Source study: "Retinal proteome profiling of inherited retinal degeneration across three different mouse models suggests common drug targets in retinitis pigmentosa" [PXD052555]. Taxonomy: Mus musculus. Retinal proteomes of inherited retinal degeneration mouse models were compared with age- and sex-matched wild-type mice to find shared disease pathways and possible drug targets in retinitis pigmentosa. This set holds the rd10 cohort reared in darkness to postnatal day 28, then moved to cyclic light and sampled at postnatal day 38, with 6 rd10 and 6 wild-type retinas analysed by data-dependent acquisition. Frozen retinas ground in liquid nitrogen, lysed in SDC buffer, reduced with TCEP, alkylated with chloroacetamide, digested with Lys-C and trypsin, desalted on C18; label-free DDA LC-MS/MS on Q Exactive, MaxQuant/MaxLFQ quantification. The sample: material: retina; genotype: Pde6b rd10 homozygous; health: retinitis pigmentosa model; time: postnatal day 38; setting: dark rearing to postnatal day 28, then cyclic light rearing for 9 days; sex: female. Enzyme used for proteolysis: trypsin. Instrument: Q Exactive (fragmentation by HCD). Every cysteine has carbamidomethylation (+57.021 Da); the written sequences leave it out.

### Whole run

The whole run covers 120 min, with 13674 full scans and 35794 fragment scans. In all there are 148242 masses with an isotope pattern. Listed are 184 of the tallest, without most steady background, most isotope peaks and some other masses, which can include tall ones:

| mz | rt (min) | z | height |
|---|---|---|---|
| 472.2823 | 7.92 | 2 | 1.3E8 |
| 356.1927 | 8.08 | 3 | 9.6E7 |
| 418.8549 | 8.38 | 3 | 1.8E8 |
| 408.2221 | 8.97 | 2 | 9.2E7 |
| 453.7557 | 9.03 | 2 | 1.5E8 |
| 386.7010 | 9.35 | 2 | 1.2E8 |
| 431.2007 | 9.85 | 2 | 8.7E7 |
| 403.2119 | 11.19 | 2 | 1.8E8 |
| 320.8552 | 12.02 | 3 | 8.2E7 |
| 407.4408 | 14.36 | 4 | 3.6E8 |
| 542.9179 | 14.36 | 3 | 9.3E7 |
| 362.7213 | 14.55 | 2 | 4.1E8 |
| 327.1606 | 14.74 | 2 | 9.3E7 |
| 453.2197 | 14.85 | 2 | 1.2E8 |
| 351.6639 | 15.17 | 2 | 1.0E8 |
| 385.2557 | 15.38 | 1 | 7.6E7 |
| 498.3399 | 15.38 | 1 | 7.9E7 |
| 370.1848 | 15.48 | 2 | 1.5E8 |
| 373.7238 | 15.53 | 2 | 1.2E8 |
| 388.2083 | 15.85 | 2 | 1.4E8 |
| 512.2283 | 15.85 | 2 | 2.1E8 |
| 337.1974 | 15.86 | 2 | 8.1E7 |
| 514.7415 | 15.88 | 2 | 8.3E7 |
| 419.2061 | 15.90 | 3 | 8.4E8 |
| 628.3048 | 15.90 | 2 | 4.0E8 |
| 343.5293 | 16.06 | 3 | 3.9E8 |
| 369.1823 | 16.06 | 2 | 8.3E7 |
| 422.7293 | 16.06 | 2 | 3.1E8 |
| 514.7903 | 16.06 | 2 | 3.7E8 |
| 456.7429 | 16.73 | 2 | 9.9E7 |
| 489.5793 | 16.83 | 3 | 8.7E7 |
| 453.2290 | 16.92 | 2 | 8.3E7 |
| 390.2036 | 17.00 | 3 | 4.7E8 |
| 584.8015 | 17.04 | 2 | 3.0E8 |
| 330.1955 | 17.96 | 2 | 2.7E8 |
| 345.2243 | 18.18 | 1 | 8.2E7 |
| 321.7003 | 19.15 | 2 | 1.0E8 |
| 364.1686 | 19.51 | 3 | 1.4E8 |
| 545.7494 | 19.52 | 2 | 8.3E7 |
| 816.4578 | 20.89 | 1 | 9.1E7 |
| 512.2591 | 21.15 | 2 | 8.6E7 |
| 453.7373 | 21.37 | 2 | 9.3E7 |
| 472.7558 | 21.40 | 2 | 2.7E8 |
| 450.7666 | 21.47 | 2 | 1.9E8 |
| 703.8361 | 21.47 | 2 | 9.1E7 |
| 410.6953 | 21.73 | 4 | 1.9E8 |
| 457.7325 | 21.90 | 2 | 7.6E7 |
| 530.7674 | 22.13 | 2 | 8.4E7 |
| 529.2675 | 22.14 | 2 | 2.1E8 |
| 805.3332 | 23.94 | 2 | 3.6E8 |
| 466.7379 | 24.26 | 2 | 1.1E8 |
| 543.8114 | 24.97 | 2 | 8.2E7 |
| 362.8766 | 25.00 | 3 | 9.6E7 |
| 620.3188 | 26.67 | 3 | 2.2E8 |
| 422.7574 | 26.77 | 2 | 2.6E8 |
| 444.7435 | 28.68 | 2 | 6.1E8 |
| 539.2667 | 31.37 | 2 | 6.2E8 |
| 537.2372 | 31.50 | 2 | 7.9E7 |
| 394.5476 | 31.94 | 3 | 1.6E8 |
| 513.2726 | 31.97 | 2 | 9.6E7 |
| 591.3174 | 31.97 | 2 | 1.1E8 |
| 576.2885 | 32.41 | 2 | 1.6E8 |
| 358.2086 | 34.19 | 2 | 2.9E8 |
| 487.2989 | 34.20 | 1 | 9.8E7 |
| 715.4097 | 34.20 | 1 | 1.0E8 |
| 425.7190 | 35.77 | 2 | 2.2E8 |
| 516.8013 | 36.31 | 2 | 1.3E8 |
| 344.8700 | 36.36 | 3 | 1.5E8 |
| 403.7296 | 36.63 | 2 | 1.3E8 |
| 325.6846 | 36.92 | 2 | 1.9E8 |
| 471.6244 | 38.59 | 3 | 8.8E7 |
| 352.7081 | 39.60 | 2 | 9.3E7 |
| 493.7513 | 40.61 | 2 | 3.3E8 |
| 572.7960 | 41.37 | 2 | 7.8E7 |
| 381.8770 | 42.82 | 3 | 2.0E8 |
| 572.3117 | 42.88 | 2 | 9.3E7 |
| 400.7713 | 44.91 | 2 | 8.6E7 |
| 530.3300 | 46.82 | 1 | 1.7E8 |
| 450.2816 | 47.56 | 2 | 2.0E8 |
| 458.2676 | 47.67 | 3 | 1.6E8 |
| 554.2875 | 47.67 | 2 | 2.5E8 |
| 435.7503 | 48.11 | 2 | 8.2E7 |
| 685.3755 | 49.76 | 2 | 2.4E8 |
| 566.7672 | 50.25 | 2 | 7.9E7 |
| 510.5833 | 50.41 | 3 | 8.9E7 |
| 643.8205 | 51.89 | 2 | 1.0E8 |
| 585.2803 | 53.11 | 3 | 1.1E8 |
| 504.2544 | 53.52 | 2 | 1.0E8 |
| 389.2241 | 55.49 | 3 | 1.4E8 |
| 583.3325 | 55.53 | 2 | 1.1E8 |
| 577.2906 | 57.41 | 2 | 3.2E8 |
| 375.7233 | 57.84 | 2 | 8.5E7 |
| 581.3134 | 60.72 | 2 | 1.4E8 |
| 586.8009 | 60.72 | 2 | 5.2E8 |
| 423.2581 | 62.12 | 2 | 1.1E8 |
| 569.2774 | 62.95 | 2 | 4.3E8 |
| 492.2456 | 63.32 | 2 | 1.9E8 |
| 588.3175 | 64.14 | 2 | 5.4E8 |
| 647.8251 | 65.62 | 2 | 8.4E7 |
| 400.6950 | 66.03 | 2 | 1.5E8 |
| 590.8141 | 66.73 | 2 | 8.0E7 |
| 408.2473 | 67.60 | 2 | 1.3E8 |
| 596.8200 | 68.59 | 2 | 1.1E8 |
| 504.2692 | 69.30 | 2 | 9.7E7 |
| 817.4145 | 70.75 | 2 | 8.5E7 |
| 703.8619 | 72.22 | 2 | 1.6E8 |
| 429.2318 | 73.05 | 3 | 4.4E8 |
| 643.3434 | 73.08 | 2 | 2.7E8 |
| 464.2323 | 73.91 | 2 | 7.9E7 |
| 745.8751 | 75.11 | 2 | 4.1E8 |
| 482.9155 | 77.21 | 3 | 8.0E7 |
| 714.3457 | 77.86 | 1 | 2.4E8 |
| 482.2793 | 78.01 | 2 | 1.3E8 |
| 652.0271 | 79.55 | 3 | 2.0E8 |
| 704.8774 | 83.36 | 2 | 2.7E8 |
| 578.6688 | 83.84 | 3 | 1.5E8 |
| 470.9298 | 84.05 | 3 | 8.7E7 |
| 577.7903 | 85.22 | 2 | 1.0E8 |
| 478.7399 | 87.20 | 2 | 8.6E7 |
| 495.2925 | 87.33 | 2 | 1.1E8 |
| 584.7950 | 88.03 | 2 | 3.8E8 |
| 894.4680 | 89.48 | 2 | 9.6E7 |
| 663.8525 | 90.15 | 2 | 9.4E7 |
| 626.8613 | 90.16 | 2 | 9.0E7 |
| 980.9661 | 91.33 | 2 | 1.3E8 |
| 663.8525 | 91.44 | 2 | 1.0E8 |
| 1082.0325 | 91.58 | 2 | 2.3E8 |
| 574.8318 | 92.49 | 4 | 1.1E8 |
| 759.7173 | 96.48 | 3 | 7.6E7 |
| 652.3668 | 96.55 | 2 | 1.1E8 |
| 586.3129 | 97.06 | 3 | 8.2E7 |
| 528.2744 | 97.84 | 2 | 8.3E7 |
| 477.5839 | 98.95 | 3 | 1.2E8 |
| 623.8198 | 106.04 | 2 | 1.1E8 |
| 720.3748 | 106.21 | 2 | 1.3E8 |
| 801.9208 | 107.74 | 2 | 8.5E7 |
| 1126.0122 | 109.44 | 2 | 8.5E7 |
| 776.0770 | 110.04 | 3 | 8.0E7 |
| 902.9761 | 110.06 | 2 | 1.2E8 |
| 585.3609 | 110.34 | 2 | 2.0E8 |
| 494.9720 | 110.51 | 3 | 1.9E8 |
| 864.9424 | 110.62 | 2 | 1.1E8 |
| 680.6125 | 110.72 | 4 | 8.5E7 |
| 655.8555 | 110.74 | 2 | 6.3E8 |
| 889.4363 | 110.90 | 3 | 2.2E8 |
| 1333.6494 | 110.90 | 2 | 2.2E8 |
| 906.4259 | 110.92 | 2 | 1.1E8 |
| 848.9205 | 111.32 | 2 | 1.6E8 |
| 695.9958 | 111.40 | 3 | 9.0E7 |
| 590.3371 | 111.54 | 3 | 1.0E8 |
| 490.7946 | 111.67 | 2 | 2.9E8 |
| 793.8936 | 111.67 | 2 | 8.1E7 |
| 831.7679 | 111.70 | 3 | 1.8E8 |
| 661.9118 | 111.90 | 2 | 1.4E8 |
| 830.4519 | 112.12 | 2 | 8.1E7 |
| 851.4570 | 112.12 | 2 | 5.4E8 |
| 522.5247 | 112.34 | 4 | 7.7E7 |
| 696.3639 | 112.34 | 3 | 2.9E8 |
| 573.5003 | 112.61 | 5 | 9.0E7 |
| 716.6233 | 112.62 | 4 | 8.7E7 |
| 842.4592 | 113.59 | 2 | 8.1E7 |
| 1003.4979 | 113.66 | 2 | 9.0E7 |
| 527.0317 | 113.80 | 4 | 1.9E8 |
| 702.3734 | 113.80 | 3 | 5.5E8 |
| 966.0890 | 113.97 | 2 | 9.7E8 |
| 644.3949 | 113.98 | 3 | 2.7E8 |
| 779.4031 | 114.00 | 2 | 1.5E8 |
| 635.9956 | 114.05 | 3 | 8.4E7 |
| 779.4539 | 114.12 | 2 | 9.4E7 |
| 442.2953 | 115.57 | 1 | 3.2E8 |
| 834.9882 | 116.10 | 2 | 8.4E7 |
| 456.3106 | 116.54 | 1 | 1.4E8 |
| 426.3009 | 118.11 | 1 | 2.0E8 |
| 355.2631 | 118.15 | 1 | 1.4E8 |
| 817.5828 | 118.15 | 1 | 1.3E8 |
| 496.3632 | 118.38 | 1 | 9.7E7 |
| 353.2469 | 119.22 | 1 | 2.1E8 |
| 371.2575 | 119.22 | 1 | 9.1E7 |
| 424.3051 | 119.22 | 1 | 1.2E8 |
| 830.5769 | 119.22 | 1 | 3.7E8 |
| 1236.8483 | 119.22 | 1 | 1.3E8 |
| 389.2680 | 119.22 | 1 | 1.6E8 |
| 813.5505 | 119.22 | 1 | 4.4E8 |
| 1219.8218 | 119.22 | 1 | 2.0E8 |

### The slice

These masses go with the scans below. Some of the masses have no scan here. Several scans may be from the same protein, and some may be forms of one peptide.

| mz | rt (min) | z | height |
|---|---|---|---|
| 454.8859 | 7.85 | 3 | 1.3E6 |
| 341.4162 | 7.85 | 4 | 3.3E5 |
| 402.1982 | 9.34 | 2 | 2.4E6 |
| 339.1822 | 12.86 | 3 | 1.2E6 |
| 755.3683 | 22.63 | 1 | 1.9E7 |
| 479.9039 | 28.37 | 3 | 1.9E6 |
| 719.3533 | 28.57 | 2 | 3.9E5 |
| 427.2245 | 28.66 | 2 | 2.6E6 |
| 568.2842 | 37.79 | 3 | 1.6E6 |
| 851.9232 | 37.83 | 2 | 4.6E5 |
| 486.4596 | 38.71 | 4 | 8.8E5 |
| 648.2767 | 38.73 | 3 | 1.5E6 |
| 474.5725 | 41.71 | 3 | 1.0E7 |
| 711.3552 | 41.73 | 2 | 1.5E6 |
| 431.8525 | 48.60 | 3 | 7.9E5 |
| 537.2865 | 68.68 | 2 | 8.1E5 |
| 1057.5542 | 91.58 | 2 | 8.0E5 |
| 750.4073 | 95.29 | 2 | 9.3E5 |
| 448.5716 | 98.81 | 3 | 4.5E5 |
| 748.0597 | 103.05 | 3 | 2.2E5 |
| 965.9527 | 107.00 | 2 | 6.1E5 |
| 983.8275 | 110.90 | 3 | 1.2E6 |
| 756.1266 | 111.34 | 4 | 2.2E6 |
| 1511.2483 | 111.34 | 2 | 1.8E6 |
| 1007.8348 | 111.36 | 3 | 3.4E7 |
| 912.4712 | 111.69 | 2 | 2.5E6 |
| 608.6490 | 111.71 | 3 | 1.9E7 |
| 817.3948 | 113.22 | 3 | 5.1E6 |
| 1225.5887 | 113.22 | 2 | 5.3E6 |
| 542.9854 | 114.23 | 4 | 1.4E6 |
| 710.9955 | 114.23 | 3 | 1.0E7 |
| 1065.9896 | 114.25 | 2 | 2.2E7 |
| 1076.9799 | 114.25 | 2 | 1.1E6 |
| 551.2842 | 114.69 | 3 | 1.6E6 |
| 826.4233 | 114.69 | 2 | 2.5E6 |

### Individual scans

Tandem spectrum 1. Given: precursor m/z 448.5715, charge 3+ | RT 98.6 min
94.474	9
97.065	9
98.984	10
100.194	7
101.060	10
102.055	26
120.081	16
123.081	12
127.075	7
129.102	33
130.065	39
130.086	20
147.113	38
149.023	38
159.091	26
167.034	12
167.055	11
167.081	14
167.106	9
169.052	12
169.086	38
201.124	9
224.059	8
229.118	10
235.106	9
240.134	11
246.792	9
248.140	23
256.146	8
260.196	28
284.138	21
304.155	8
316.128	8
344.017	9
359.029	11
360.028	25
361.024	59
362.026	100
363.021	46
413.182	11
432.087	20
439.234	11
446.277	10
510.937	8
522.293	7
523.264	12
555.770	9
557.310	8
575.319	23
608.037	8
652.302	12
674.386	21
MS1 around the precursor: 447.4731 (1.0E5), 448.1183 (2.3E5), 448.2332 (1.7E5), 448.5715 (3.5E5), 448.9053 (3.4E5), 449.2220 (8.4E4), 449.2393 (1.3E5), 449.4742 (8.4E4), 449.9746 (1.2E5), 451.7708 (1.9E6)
Sequence: EKPWEVEWLK
Posterior probability: 99%
Also possible: nothing close
Ion assignments: a_1 at 102.055, y_1-H2O at 129.102, y_1-NH3 at 130.086, y_1 at 147.113, imm(W) at 159.091, b_2-H2O at 240.134, y_2 at 260.196, internal PWE at 413.182, y_3 at 446.277, b_4-H2O at 523.264, y_4-H2O at 557.310, y_4 at 575.319, b_5-H2O at 652.302, y_5 at 674.386

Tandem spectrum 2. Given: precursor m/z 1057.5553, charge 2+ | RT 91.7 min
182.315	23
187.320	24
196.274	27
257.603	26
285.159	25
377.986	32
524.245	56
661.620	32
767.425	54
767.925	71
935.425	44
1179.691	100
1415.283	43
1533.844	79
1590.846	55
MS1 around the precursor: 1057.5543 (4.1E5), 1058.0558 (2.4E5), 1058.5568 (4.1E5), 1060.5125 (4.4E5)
Sequence: GPP[Oxidation]GAQGPP[Oxidation]GSPGPLGIAGLTGAR
Posterior probability: 35%
Also possible: something unlisted - 65%
Ion assignments: b_6 at 524.245, y_17^2+ at 767.425, y_17^2+ M+1 at 767.925, b_11 at 935.425, y_13 at 1179.691, y_17 at 1533.844

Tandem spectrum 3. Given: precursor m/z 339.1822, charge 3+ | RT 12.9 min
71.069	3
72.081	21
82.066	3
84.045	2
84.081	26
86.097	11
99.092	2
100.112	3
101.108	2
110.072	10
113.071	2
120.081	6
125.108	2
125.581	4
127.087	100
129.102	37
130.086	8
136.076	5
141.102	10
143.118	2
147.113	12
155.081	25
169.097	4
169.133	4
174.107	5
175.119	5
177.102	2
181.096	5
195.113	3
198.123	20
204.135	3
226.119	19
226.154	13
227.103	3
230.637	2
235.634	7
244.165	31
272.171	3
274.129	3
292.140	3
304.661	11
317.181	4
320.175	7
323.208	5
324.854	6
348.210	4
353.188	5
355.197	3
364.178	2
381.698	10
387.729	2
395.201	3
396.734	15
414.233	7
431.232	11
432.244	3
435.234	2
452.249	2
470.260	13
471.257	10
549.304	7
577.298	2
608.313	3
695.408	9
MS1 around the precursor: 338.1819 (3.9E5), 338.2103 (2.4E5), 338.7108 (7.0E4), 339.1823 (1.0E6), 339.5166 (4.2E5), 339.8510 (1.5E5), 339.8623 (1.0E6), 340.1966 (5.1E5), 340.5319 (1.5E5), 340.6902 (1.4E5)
Sequence: GPVGPHGPP[Oxidation]GK
Posterior probability: 75%
Also possible: something unlisted - 25%
Ion assignments: imm(V) at 72.081, imm(K-NH3) at 84.081, imm(K) at 101.108, imm(H) at 110.072, a_2 at 127.087, y_1-H2O at 129.102, y_1-NH3 at 130.086, y_1 at 147.113, b_2 at 155.081, y_2 at 204.135, a_3 at 226.154, internal GPH at 292.140, y_6^2+ at 304.661, y_3 at 317.181, y_10^3+ at 320.175, y_7^2+ at 353.188, y_8^2+ at 381.698, y_4 at 414.233, y_9^2+ at 431.232, y_5 at 471.257, y_6 at 608.313

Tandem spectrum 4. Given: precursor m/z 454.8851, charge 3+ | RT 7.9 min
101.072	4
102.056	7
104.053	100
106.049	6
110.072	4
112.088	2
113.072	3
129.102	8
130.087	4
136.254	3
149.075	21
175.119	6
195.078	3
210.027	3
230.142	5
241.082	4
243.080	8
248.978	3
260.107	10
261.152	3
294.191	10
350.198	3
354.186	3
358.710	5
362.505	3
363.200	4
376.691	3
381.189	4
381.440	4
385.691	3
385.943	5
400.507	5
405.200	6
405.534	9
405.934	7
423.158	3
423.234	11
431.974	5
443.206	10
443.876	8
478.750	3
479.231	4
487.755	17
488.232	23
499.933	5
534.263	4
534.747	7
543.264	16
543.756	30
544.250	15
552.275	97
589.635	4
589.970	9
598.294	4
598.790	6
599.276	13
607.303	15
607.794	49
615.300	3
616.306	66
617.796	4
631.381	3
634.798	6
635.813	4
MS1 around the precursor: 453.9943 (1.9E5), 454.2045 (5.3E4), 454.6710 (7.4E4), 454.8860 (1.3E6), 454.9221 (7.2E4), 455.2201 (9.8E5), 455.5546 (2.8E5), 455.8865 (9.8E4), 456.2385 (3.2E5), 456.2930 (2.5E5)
Sequence: MQEEEEQRRK
Posterior probability: 99%
Also possible: nothing close
Ion assignments: imm(Q) at 101.072, imm(E) at 102.056, imm(M) at 104.053, imm(R-NH3) at 112.088, y_1-H2O at 129.102, y_1-NH3 at 130.087, b_2-NH3 at 243.080, b_2 at 260.107, y_4^2+ at 294.191, y_5-NH3^2+ at 350.198, y_5^2+ at 358.710, y_6^2+ at 423.234, y_7-H2O^2+ at 478.750, y_7^2+ at 487.755, y_8^2+ at 552.275, y_9-H2O^2+ at 607.303, y_9-NH3^2+ at 607.794, y_9^2+ at 616.306

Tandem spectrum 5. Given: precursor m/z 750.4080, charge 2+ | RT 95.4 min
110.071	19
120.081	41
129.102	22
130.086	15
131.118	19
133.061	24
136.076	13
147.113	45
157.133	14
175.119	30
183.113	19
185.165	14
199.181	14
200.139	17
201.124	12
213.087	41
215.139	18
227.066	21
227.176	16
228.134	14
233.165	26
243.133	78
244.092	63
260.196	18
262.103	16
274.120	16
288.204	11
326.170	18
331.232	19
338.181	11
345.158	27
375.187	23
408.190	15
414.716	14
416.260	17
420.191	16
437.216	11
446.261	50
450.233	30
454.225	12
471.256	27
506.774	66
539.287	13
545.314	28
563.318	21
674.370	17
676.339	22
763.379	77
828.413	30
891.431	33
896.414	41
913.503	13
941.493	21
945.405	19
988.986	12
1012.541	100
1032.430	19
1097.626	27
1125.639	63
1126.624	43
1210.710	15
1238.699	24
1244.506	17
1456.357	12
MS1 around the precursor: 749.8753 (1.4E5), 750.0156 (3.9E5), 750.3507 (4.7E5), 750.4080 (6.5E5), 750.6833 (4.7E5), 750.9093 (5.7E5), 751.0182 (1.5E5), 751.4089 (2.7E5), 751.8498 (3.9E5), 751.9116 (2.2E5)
Sequence: ISDRTPSALAILEN
Posterior probability: 99%
Also possible: nothing close
Ion assignments: y_1 at 133.061, b_2-H2O at 183.113, b_2 at 201.124, y_2-H2O at 244.092, y_2 at 262.103, y_3 at 375.187, b_8^2+ at 414.716, b_9^2+ at 471.256, b_10^2+ at 506.774, b_11^2+ at 563.318, b_8 at 828.413, a_9 at 913.503, b_9 at 941.493, b_10 at 1012.541, a_11 at 1097.626, b_11 at 1125.639, a_12 at 1210.710, b_12 at 1238.699

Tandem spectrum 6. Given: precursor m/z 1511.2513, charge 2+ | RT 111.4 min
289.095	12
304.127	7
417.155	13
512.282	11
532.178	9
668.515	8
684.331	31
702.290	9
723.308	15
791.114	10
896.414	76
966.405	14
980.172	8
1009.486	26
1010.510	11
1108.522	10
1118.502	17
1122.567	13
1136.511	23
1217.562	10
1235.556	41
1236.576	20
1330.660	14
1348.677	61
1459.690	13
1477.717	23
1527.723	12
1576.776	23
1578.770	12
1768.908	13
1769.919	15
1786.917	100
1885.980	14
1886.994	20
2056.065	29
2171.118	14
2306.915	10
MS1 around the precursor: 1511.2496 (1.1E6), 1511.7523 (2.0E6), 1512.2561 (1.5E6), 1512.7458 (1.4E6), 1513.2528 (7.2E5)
Sequence: YASICQQN[Deamidated]GIVPIVEPEILPDGDHDLK
Posterior probability: 98%
Also possible: nothing close
Ion assignments: internal CQ at 289.095, b_3-H2O at 304.127, internal CQQ at 417.155, y_4 at 512.282, internal CQQN[Deamidated] at 532.178, y_6 at 684.331, b_6 at 723.308, y_8 at 896.414, b_8 at 966.405, y_9 at 1009.486, b_10-H2O at 1118.502, y_10 at 1122.567, b_10 at 1136.511, b_11-H2O at 1217.562, b_11 at 1235.556, y_12-H2O at 1330.660, y_12 at 1348.677, y_13-H2O at 1459.690, y_13 at 1477.717, b_14-NH3 at 1527.723, y_14 at 1576.776, y_16-H2O at 1768.908, y_16-NH3 at 1769.919, y_16 at 1786.917, y_17 at 1885.980, y_17 M+1 at 1886.994, y_19 at 2056.065, y_20 at 2171.118

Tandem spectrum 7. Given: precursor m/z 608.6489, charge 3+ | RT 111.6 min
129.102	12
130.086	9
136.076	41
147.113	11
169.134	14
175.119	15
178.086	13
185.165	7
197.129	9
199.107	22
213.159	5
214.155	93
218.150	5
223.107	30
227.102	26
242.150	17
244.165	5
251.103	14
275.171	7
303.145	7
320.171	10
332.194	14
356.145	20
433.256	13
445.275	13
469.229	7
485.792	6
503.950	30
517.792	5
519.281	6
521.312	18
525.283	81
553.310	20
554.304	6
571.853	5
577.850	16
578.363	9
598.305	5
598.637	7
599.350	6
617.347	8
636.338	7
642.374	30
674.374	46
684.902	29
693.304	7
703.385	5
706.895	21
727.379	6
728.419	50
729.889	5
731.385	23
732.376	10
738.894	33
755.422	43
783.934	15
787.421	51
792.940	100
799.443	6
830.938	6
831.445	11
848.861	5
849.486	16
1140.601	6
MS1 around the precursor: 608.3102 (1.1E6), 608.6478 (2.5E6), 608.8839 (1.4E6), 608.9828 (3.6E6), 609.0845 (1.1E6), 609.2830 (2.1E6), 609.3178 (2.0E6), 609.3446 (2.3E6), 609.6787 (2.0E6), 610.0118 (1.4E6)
Sequence: YSPEEIAM[Oxidation]ATVTALRR
Posterior probability: 90%
Also possible: nothing close
Ion assignments: imm(Y) at 136.076, y_1 at 175.119, a_2 at 223.107, b_2 at 251.103, internal PEE at 356.145, internal PEEI at 469.229, y_9-CH4SO^2+ at 485.792, y_9^2+ at 517.792, y_10-CH4SO^2+ at 521.312, y_14^3+ at 525.283, y_10^2+ at 553.310, y_12-CH4SO^2+ at 642.374, y_12^2+ at 674.374, y_13-CH4SO^2+ at 706.895, y_13-H2O^2+ at 729.889, y_13^2+ at 738.894, y_14-CH4SO^2+ at 755.422, y_14^2+ at 787.421, y_15^2+ at 830.938, y_15^2+ M+1 at 831.445

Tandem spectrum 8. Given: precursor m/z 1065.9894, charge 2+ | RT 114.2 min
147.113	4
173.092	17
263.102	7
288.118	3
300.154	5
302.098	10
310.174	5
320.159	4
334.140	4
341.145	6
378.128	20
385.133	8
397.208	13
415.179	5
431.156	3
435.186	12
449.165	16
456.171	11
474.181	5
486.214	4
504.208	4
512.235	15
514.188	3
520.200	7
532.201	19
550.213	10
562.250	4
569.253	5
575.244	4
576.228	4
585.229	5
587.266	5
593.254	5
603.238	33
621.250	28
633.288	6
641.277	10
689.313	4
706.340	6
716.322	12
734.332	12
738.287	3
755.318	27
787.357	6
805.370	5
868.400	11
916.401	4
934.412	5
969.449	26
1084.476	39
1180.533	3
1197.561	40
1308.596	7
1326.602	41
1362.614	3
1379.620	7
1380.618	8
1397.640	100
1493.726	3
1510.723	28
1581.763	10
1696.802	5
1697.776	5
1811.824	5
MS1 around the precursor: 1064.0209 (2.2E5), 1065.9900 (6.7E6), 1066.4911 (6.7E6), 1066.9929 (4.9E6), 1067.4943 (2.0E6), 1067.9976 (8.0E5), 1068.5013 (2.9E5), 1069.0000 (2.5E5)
Sequence: TAFDDAIAELDTLNEDSYK
Posterior probability: 99%
Also possible: nothing close
Ion assignments: y_1 at 147.113, b_2 at 173.092, internal FD at 263.102, internal DAI at 300.154, internal DDA at 302.098, y_2 at 310.174, b_3 at 320.159, internal AFD at 334.140, internal FDD at 378.128, y_3 at 397.208, internal DDAI at 415.179, b_4 at 435.186, internal AFDD at 449.165, y_4 at 512.235, b_5-H2O at 532.201, b_5 at 550.213, a_6 at 593.254, b_6-H2O at 603.238, b_6 at 621.250, y_5 at 641.277, a_7 at 706.340, b_7-H2O at 716.322, b_7 at 734.332, y_6-NH3 at 738.287, y_6 at 755.318, b_8-H2O at 787.357, b_8 at 805.370, y_7 at 868.400, b_9-H2O at 916.401, b_9 at 934.412, y_8 at 969.449, y_9 at 1084.476, y_10-NH3 at 1180.533, y_10 at 1197.561, y_11-H2O at 1308.596, y_11 at 1326.602, y_12-H2O at 1379.620, y_12-NH3 at 1380.618, y_12 at 1397.640, y_13 at 1510.723, y_14 at 1581.763, y_16 at 1811.824

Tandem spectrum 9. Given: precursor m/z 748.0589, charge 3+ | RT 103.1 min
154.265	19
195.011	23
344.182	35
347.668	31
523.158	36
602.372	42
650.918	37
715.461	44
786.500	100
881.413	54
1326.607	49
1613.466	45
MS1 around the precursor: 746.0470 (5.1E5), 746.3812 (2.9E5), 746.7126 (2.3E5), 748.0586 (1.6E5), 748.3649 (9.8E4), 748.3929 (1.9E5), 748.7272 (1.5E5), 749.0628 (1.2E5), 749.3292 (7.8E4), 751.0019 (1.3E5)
Sequence: ESTIHTQGCVETIAIWLRK
Posterior probability: 60%
Also possible: something unlisted - 40%
Ion assignments: internal ETI at 344.182, y_4 at 602.372, y_5 at 715.461, y_6 at 786.500

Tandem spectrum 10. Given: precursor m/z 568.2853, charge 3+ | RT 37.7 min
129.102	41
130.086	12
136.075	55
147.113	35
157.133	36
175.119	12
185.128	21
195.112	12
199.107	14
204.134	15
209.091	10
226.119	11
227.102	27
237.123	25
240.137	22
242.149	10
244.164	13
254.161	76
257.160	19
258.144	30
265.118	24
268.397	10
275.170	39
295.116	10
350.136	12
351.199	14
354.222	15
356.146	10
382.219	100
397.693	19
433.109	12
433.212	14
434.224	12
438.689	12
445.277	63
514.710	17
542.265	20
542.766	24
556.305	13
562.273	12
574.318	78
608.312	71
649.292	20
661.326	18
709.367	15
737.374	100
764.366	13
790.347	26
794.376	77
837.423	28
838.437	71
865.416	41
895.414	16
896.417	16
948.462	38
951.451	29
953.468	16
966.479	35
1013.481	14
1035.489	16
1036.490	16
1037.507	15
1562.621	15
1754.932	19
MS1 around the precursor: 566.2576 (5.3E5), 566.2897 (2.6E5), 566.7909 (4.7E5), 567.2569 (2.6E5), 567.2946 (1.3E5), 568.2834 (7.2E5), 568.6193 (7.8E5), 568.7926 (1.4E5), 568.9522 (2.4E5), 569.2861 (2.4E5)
Sequence: RPQPEEGATYEGIQK
Posterior probability: 99%
Also possible: nothing close
Ion assignments: y_1-H2O at 129.102, y_1-NH3 at 130.086, imm(Y) at 136.075, y_1 at 147.113, internal PE-CO at 199.107, internal PE-H2O at 209.091, internal PQ at 226.119, internal PE at 227.102, internal TY-CO at 237.123, b_4^2+ at 240.137, internal IQ at 242.149, b_2 at 254.161, y_2-H2O at 257.160, y_2-NH3 at 258.144, internal TY at 265.118, y_2 at 275.170, internal YEG at 350.136, a_3 at 354.222, internal PEE at 356.146, b_3 at 382.219, b_7^2+ at 397.693, b_8^2+ at 433.212, y_4 at 445.277, y_5-H2O at 556.305, precursor-H2O^3+ at 562.273, y_5 at 574.318, b_5 at 608.312, b_12-H2O^2+ at 649.292, y_12^2+ at 661.326, y_6 at 737.374, b_7 at 794.376, a_8 at 837.423, y_7 at 838.437, b_8 at 865.416, b_9-H2O at 948.462

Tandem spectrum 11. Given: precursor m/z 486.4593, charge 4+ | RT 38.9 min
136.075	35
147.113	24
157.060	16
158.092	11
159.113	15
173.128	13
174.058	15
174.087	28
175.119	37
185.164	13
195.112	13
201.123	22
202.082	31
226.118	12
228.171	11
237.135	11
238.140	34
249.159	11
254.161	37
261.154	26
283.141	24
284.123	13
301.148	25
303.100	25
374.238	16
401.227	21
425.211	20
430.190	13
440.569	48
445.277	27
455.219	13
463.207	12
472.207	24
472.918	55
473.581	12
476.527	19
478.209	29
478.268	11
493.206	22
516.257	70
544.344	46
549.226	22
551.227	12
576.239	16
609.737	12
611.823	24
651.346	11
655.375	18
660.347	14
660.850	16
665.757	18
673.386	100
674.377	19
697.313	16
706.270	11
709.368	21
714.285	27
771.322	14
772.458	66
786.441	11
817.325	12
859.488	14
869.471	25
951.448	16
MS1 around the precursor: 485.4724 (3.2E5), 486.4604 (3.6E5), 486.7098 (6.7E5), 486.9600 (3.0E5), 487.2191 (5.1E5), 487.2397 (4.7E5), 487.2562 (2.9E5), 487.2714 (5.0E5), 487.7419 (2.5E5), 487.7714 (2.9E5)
Sequence: RPFDPNDRCYECGEK
Posterior probability: 99%
Also possible: nothing close
Ion assignments: imm(Y) at 136.075, y_1 at 147.113, b_2-NH3 at 237.135, b_2 at 254.161, b_3 at 401.227, y_11^3+ at 476.527, y_4 at 493.206, b_4 at 516.257, y_8^2+ at 551.227, y_10^2+ at 665.757, y_11^2+ at 714.285
Another precursor seems to contribute: NSVEVALNK (2+, m/z 487.27): b_2 at 202.082, y_2 at 261.154, b_3 at 301.148, y_3 at 374.238, b_4 at 430.190, y_4 at 445.277, y_5 at 544.344, y_6 at 673.386, y_7 at 772.458, y_8 at 859.488

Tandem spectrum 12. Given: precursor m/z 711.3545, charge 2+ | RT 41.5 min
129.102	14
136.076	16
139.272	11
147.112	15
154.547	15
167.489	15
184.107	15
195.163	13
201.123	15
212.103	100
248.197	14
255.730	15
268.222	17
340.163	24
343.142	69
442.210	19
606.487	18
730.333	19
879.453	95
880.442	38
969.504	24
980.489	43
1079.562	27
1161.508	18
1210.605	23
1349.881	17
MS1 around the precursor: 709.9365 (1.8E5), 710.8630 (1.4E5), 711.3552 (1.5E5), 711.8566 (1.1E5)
Sequence: PNMVTPGHACPIK
Posterior probability: 90%
Also possible: nothing close
Ion assignments: y_1-H2O at 129.102, y_1 at 147.112, a_2 at 184.107, internal VT at 201.123, b_2 at 212.103, b_3 at 343.142, b_4 at 442.210, y_8 at 879.453, y_9 at 980.489, y_10 at 1079.562, y_11 at 1210.605

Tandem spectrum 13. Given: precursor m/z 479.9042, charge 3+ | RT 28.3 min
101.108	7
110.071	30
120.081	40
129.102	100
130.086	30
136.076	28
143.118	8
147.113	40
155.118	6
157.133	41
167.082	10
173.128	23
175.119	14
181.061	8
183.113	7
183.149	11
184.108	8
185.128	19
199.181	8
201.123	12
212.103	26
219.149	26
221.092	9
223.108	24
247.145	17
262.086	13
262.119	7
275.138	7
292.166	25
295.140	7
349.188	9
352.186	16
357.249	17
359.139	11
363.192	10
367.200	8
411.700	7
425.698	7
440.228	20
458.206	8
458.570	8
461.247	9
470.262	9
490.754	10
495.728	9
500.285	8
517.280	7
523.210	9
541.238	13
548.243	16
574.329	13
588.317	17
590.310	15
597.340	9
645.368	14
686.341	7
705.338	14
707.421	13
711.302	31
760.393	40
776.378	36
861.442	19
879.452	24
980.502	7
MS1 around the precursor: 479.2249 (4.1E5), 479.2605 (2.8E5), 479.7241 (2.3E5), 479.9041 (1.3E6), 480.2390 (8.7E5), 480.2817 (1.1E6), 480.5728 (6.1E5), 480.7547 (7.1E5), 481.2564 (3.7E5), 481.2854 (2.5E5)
Relative to scan 12, the neutral mass is about 16.00 Da heavier. Shared peaks include that scan's b_2, y_1, y_8 and y_9. Moved by the same mass: scan 12's b_3 to 359.139, b_4 to 458.206.
Sequence: PNM[Oxidation]VTPGHACPIK
Posterior probability: 99%
Also possible: nothing close
Ion assignments: imm(K) at 101.108, imm(H) at 110.071, y_1-H2O at 129.102, y_1-NH3 at 130.086, y_1 at 147.113, a_2 at 184.108, b_2 at 212.103, b_3-CH4SO at 295.140, y_3 at 357.249, b_3 at 359.139, y_6^2+ at 363.192, b_8^2+ at 425.698, y_8^2+ at 440.228, b_4 at 458.206, precursor-CH4SO^3+ at 458.570, y_9^2+ at 490.754, y_4 at 517.280, internal PGHAC at 523.210, b_10^2+ at 541.238, y_5 at 588.317, y_8 at 879.452, y_9 at 980.502

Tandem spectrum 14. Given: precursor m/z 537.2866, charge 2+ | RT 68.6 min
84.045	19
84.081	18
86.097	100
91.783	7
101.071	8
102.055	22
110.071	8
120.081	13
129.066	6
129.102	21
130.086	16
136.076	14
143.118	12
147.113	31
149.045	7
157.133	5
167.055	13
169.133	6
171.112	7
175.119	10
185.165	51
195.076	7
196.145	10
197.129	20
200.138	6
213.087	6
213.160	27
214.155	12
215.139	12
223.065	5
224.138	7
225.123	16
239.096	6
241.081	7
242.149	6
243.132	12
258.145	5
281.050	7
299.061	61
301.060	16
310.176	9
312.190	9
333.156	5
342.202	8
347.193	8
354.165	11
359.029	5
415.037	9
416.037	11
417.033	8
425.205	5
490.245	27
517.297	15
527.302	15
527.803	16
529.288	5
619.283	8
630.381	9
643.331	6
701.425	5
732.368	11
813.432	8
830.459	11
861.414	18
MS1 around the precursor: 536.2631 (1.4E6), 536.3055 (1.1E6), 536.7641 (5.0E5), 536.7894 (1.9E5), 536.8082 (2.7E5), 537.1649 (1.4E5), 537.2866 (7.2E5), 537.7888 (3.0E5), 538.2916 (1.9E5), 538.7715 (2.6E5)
Sequence: VLELEPSMR
Posterior probability: 99%
Also possible: nothing close
Ion assignments: imm(E-H2O) at 84.045, imm(L/I) at 86.097, imm(E) at 102.055, y_1 at 175.119, a_2 at 185.165, b_2 at 213.160, b_3 at 342.202, y_4 at 490.245, y_5 at 619.283, y_6 at 732.368, y_7 at 861.414

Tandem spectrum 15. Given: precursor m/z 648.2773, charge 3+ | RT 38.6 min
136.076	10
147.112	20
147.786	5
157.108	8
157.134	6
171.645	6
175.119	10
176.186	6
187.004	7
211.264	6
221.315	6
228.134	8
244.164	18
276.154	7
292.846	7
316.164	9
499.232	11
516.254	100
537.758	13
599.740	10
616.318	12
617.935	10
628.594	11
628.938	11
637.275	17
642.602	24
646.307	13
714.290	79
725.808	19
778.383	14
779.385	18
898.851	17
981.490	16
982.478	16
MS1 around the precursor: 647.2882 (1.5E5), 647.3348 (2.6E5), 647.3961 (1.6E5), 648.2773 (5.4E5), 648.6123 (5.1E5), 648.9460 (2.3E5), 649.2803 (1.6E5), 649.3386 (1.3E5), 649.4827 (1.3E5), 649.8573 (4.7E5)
The same neutral mass as scan 11, in a different charge state and at about the same time. Recurring here: that scan's b_4, y_1 and y_11^2+.
Sequence: RPFDPNDRCYECGEK
Posterior probability: 90%
Also possible: nothing close
Ion assignments: imm(Y) at 136.076, y_1 at 147.112, y_2 at 276.154, b_4-NH3 at 499.232, b_4 at 516.254, precursor-NH3^3+ at 642.602, y_11^2+ at 714.290, b_11^2+ at 725.808, b_14^2+ at 898.851

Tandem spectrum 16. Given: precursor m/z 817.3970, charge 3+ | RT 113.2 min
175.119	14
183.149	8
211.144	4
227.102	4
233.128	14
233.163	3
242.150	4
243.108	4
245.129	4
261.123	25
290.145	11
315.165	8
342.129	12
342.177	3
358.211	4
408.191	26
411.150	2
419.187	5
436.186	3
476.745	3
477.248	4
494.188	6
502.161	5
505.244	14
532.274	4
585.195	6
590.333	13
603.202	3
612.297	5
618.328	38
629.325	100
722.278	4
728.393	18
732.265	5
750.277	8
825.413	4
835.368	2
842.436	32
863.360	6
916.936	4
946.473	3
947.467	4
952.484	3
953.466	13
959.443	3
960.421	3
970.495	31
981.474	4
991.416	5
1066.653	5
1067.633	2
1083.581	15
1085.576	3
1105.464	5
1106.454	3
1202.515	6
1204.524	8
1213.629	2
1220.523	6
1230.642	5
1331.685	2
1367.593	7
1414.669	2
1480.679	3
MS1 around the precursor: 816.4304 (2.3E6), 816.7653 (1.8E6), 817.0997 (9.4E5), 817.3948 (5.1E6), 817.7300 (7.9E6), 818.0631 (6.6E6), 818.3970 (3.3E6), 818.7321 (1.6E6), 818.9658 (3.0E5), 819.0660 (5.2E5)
Sequence: PYFPIPEDCTFIQNVPLEDR
Posterior probability: 99%
Also possible: nothing close
Ion assignments: y_1 at 175.119, internal PI-CO at 183.149, internal PI at 211.144, internal PE at 227.102, a_2 at 233.128, internal IQ at 242.150, internal QN at 243.108, internal FP at 245.129, b_2 at 261.123, y_2 at 290.145, y_5^2+ at 315.165, internal PED at 342.129, internal QNV at 342.177, internal FPI at 358.211, b_3 at 408.191, y_3 at 419.187, y_8-H2O^2+ at 476.745, a_4 at 477.248, internal PEDC at 502.161, b_4 at 505.244, y_4 at 532.274, a_5 at 590.333, y_5-NH3 at 612.297, b_5 at 618.328, y_5 at 629.325, y_6 at 728.393, internal PEDCTF at 750.277, y_7-NH3 at 825.413, y_7 at 842.436, y_8-H2O at 952.484, y_8-NH3 at 953.466, b_8 at 959.443, y_8 at 970.495, y_9 at 1083.581, b_10-H2O at 1202.515, y_10-NH3 at 1213.629, b_10 at 1220.523, y_10 at 1230.642, y_11 at 1331.685, b_11 at 1367.593, b_12 at 1480.679

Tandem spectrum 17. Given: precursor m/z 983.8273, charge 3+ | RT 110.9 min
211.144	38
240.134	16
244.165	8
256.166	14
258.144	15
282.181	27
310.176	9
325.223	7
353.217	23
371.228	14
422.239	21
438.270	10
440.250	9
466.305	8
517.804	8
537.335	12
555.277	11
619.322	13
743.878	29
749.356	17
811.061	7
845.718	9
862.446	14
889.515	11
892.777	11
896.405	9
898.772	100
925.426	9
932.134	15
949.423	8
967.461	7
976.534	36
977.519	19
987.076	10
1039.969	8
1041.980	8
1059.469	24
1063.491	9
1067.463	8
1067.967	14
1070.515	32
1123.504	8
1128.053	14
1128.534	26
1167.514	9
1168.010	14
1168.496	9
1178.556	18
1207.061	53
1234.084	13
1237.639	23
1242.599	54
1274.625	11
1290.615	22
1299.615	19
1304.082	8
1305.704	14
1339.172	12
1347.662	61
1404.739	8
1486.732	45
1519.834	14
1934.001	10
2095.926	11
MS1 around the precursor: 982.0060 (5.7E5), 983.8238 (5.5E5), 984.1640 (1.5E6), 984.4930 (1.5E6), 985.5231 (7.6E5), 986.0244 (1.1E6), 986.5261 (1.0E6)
Sequence: GVVPLAGTDGETTTQGLDGLLERCAQYK
Posterior probability: 90%
Also possible: nothing close
Ion assignments: b_3 at 256.166, internal PLA at 282.181, y_2 at 310.176, a_4 at 325.223, b_4 at 353.217, internal PLAGT at 440.250, b_5 at 466.305, b_6 at 537.335, internal PLAGTD at 555.277, y_10^2+ at 619.322, y_25^3+ at 898.772, y_19^2+ at 1070.515, y_20^2+ at 1128.053, y_21^2+ at 1178.556, y_22^2+ at 1207.061, y_23-NH3^2+ at 1234.084, y_10 at 1237.639, y_23^2+ at 1242.599, y_24-NH3^2+ at 1290.615, y_25^2+ at 1347.662

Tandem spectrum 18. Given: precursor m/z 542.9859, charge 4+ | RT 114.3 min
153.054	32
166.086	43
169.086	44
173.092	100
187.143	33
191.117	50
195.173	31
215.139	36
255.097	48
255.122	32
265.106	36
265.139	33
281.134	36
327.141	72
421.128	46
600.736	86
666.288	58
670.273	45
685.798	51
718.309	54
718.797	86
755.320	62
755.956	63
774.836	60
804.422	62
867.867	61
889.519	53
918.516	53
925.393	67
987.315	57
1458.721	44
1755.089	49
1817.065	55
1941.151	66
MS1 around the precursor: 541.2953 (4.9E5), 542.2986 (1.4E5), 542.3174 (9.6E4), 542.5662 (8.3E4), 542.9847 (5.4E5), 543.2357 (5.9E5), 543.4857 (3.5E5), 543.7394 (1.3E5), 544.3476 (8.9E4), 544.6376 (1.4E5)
Sequence: TAFDDAIAELDTLNEDSYK with a calcium ion in place of two protons (+37.947 Da) (unlocalised)
Posterior probability: 40%
Also possible: something unlisted - 60%
Ion assignments: b_2 at 173.092, y_12^2+ at 718.309, y_6 at 755.320, y_13^2+ at 774.836, y_15^2+ at 867.867, y_16^2+ at 925.393

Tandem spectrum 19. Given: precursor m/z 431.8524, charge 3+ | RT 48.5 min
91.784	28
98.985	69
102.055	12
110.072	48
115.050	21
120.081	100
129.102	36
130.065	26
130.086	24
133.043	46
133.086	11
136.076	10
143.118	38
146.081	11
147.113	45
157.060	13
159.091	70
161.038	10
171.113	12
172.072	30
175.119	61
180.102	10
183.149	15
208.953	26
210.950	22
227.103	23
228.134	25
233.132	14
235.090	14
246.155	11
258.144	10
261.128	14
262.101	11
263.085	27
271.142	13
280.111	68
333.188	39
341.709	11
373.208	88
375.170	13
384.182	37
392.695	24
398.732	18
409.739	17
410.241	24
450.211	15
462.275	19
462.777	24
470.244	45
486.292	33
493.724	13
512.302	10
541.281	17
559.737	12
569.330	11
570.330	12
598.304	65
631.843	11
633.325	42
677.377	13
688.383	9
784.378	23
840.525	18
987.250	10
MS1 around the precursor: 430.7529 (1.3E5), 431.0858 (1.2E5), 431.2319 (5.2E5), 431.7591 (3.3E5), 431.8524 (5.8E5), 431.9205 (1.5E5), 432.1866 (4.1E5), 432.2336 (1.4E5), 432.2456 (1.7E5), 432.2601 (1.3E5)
Sequence: CFSDWGAHSAR
Posterior probability: 99%
Also possible: nothing close
Ion assignments: imm(H) at 110.072, imm(F) at 120.081, a_1 at 133.043, imm(W) at 159.091, y_1 at 175.119, y_2 at 246.155, y_5^2+ at 271.142, a_2 at 280.111, y_3 at 333.188, y_7-NH3^2+ at 384.182, y_7^2+ at 392.695, y_8^2+ at 450.211, y_4 at 470.244, y_9^2+ at 493.724, y_5 at 541.281, y_6 at 598.304, y_7 at 784.378

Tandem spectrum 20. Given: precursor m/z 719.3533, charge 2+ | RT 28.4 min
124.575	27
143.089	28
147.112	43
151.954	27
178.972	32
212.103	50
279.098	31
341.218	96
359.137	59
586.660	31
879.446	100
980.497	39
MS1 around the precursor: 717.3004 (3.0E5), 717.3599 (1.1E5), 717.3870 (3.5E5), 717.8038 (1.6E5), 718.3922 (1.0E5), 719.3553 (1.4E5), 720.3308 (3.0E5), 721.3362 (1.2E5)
The same neutral mass as scan 13, at another charge and at about the same time. Shared peaks include scan 13's b_2, b_3, y_1, y_8 and y_9.
Sequence: PNM[Oxidation]VTPGHACPIK
Posterior probability: 90%
Also possible: nothing close
Ion assignments: y_1 at 147.112, b_2 at 212.103, b_3 at 359.137, y_8 at 879.446, y_9 at 980.497

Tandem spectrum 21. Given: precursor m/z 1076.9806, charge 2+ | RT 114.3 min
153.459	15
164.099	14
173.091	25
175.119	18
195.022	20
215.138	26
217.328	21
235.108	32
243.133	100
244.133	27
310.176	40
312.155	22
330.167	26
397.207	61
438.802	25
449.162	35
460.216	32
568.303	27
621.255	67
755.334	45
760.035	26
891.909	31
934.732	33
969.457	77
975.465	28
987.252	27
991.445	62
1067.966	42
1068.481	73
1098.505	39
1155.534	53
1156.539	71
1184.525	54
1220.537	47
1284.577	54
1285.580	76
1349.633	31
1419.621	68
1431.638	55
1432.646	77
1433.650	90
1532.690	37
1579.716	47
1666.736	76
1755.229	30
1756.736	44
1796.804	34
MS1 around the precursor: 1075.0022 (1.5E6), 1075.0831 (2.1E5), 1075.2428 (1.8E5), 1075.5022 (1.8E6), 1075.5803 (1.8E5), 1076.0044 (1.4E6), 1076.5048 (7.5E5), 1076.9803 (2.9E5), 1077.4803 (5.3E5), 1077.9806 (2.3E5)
Sequence: TAFDDAIAELDTLNEDSYK + a sodium ion in place of a proton (+21.982 Da) (site open)
Posterior probability: 40%
Also possible: something unlisted - 60%
Ion assignments: b_2 at 173.091, y_2 at 310.176, internal LDT-H2O at 312.155, internal LDT at 330.167, y_3 at 397.207, b_6 at 621.255, y_6 at 755.334, y_8 at 969.457, precursor-H2O^2+ at 1067.966, precursor-NH3^2+ at 1068.481, b_11 at 1184.525, b_12 at 1285.580, y_12 at 1419.621, y_13 at 1532.690, b_16 at 1756.736

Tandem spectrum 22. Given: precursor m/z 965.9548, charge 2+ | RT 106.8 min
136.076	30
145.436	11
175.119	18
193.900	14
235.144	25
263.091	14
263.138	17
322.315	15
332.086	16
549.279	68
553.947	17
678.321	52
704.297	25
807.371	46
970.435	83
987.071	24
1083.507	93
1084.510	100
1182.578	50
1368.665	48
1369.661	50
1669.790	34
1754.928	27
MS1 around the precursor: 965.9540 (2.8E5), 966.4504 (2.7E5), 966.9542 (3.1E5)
Sequence: VYGDGAWVLYEEPNYR
Posterior probability: 99%
Also possible: nothing close
Ion assignments: imm(Y) at 136.076, y_1 at 175.119, a_2 at 235.144, b_2 at 263.138, y_4 at 549.279, y_5 at 678.321, y_6 at 807.371, y_7 at 970.435, y_8 at 1083.507, y_8 M+1 at 1084.510, y_9 at 1182.578, y_10 at 1368.665, y_10 M+1 at 1369.661

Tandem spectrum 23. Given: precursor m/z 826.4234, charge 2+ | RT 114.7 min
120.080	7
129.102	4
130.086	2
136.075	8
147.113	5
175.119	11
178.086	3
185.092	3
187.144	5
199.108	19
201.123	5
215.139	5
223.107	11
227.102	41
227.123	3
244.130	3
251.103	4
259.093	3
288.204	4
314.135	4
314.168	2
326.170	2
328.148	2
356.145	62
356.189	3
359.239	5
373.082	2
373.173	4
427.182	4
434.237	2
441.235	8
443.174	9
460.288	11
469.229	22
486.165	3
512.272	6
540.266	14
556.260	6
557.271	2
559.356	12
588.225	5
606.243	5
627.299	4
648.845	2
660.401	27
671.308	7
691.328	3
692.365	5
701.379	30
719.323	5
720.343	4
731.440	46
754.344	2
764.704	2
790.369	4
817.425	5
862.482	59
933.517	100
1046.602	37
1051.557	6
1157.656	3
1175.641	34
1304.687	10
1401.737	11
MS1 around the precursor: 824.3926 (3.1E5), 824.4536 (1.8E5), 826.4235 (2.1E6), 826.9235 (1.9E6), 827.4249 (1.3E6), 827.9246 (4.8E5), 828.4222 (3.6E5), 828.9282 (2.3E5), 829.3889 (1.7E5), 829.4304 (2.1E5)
Relative to scan 7, this peptide measures about 172.09 Da lighter. Shared peaks include that scan's b_2 and y_1. Shifted by that mass, divided by the ion's charge: scan 7's y_14^2+ to 701.379 (y_13^2+ here).
Sequence: YSPEEIAMATVTALR
Posterior probability: 99%
Also possible: nothing close
Ion assignments: imm(Y) at 136.075, y_1 at 175.119, internal SP at 185.092, internal PE-CO at 199.108, internal TV at 201.123, a_2 at 223.107, internal PE at 227.102, b_2 at 251.103, internal EE at 259.093, y_2 at 288.204, internal SPE at 314.135, internal EIA at 314.168, internal PEE at 356.145, y_3 at 359.239, internal SPEE at 443.174, y_4 at 460.288, internal PEEI at 469.229, internal PEEIA at 540.266, y_5 at 559.356, b_5-H2O at 588.225, b_5 at 606.243, y_6 at 660.401, internal PEEIAM at 671.308, a_6 at 691.328, y_13-H2O^2+ at 692.365, y_13^2+ at 701.379, b_6 at 719.323, y_7 at 731.440, b_7 at 790.369, precursor-H2O^2+ at 817.425, y_8 at 862.482, y_9 at 933.517, y_10 at 1046.602, y_11 at 1175.641, y_12 at 1304.687, y_13 at 1401.737

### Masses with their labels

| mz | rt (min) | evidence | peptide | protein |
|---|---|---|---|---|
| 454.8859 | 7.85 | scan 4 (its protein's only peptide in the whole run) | MQEEEEQRRK | Espn (rests on one peptide) |
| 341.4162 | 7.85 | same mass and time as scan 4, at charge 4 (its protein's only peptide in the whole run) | MQEEEEQRRK | Espn (rests on one peptide) |
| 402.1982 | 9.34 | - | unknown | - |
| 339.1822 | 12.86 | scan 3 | GPVGPHGPP[Oxidation]GK (uncertain) | Col3a1, if the peptide is right |
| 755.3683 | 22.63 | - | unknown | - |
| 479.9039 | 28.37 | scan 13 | PNM[Oxidation]VTPGHACPIK | Aldoc |
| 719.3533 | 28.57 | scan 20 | PNM[Oxidation]VTPGHACPIK | Aldoc |
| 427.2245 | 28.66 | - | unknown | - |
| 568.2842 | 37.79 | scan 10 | RPQPEEGATYEGIQK | Aldh1l1 |
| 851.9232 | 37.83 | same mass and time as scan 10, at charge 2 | RPQPEEGATYEGIQK | Aldh1l1 |
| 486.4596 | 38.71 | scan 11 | RPFDPNDRCYECGEK | Srsf7 |
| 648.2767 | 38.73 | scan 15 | RPFDPNDRCYECGEK | Srsf7 |
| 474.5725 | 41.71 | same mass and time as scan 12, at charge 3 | PNMVTPGHACPIK | Aldoc |
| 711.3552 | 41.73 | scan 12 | PNMVTPGHACPIK | Aldoc |
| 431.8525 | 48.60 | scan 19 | CFSDWGAHSAR | Crygn |
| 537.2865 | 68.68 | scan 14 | VLELEPSMR | Aipl1 |
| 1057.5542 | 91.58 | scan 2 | GPP[Oxidation]GAQGPP[Oxidation]GSPGPLGIAGLTGAR (only a guess) | Col3a1, if the peptide is right |
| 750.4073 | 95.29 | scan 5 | ISDRTPSALAILEN | Aldoc |
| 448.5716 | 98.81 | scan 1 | EKPWEVEWLK | Aipl1 |
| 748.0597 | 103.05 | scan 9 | ESTIHTQGCVETIAIWLRK (uncertain) | Cd63, if the peptide is right |
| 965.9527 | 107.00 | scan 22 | VYGDGAWVLYEEPNYR | Crygn |
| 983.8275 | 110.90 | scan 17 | GVVPLAGTDGETTTQGLDGLLERCAQYK | Aldoc |
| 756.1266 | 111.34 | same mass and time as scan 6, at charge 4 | YASICQQN[Deamidated]GIVPIVEPEILPDGDHDLK | Aldoc (or a close relative) |
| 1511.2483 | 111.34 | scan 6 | YASICQQN[Deamidated]GIVPIVEPEILPDGDHDLK | Aldoc (or a close relative) |
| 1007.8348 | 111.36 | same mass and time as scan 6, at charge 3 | YASICQQN[Deamidated]GIVPIVEPEILPDGDHDLK | Aldoc (or a close relative) |
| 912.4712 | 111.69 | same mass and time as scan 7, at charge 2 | YSPEEIAM[Oxidation]ATVTALRR | Aldoc |
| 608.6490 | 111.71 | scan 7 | YSPEEIAM[Oxidation]ATVTALRR | Aldoc |
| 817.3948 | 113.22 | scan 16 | PYFPIPEDCTFIQNVPLEDR | Hnrnpu |
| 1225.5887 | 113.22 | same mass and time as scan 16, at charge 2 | PYFPIPEDCTFIQNVPLEDR | Hnrnpu |
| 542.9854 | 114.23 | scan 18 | TAFDDAIAELDTLNEDSYK plus a calcium ion in place of two protons (+37.947 Da), site not determined (only a guess) | Ywhag, if the peptide is right |
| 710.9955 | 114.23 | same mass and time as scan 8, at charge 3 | TAFDDAIAELDTLNEDSYK | Ywhag |
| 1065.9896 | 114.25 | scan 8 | TAFDDAIAELDTLNEDSYK | Ywhag |
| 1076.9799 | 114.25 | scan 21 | TAFDDAIAELDTLNEDSYK plus a sodium ion in place of a proton (+21.982 Da), site not determined (only a guess) | Ywhag, if the peptide is right |
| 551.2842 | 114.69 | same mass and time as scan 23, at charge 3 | YSPEEIAMATVTALR | Aldoc |
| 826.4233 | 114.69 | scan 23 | YSPEEIAMATVTALR | Aldoc |

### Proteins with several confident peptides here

- Scans 1 and 14: 2 peptides of Aryl-hydrocarbon-interacting protein-like 1 (Aipl1, Q924K1). These scans cover residues 215-224 and 290-298 of its 328 residues.
- Scans 5, 6, 7, 12, 13, 17, 20 and 23: 6 peptides of Fructose-bisphosphate aldolase C (Aldoc, P05063). These scans cover residues 112-139, 154-167, 174-200 and 231-259 of its 363 residues. 1 of the peptides could also come from a close relative.
- Scans 19 and 22: 2 peptides of Gamma-crystallin N (Crygn, Q8VHL5). These scans cover residues 134-149 and 162-172 of its 183 residues.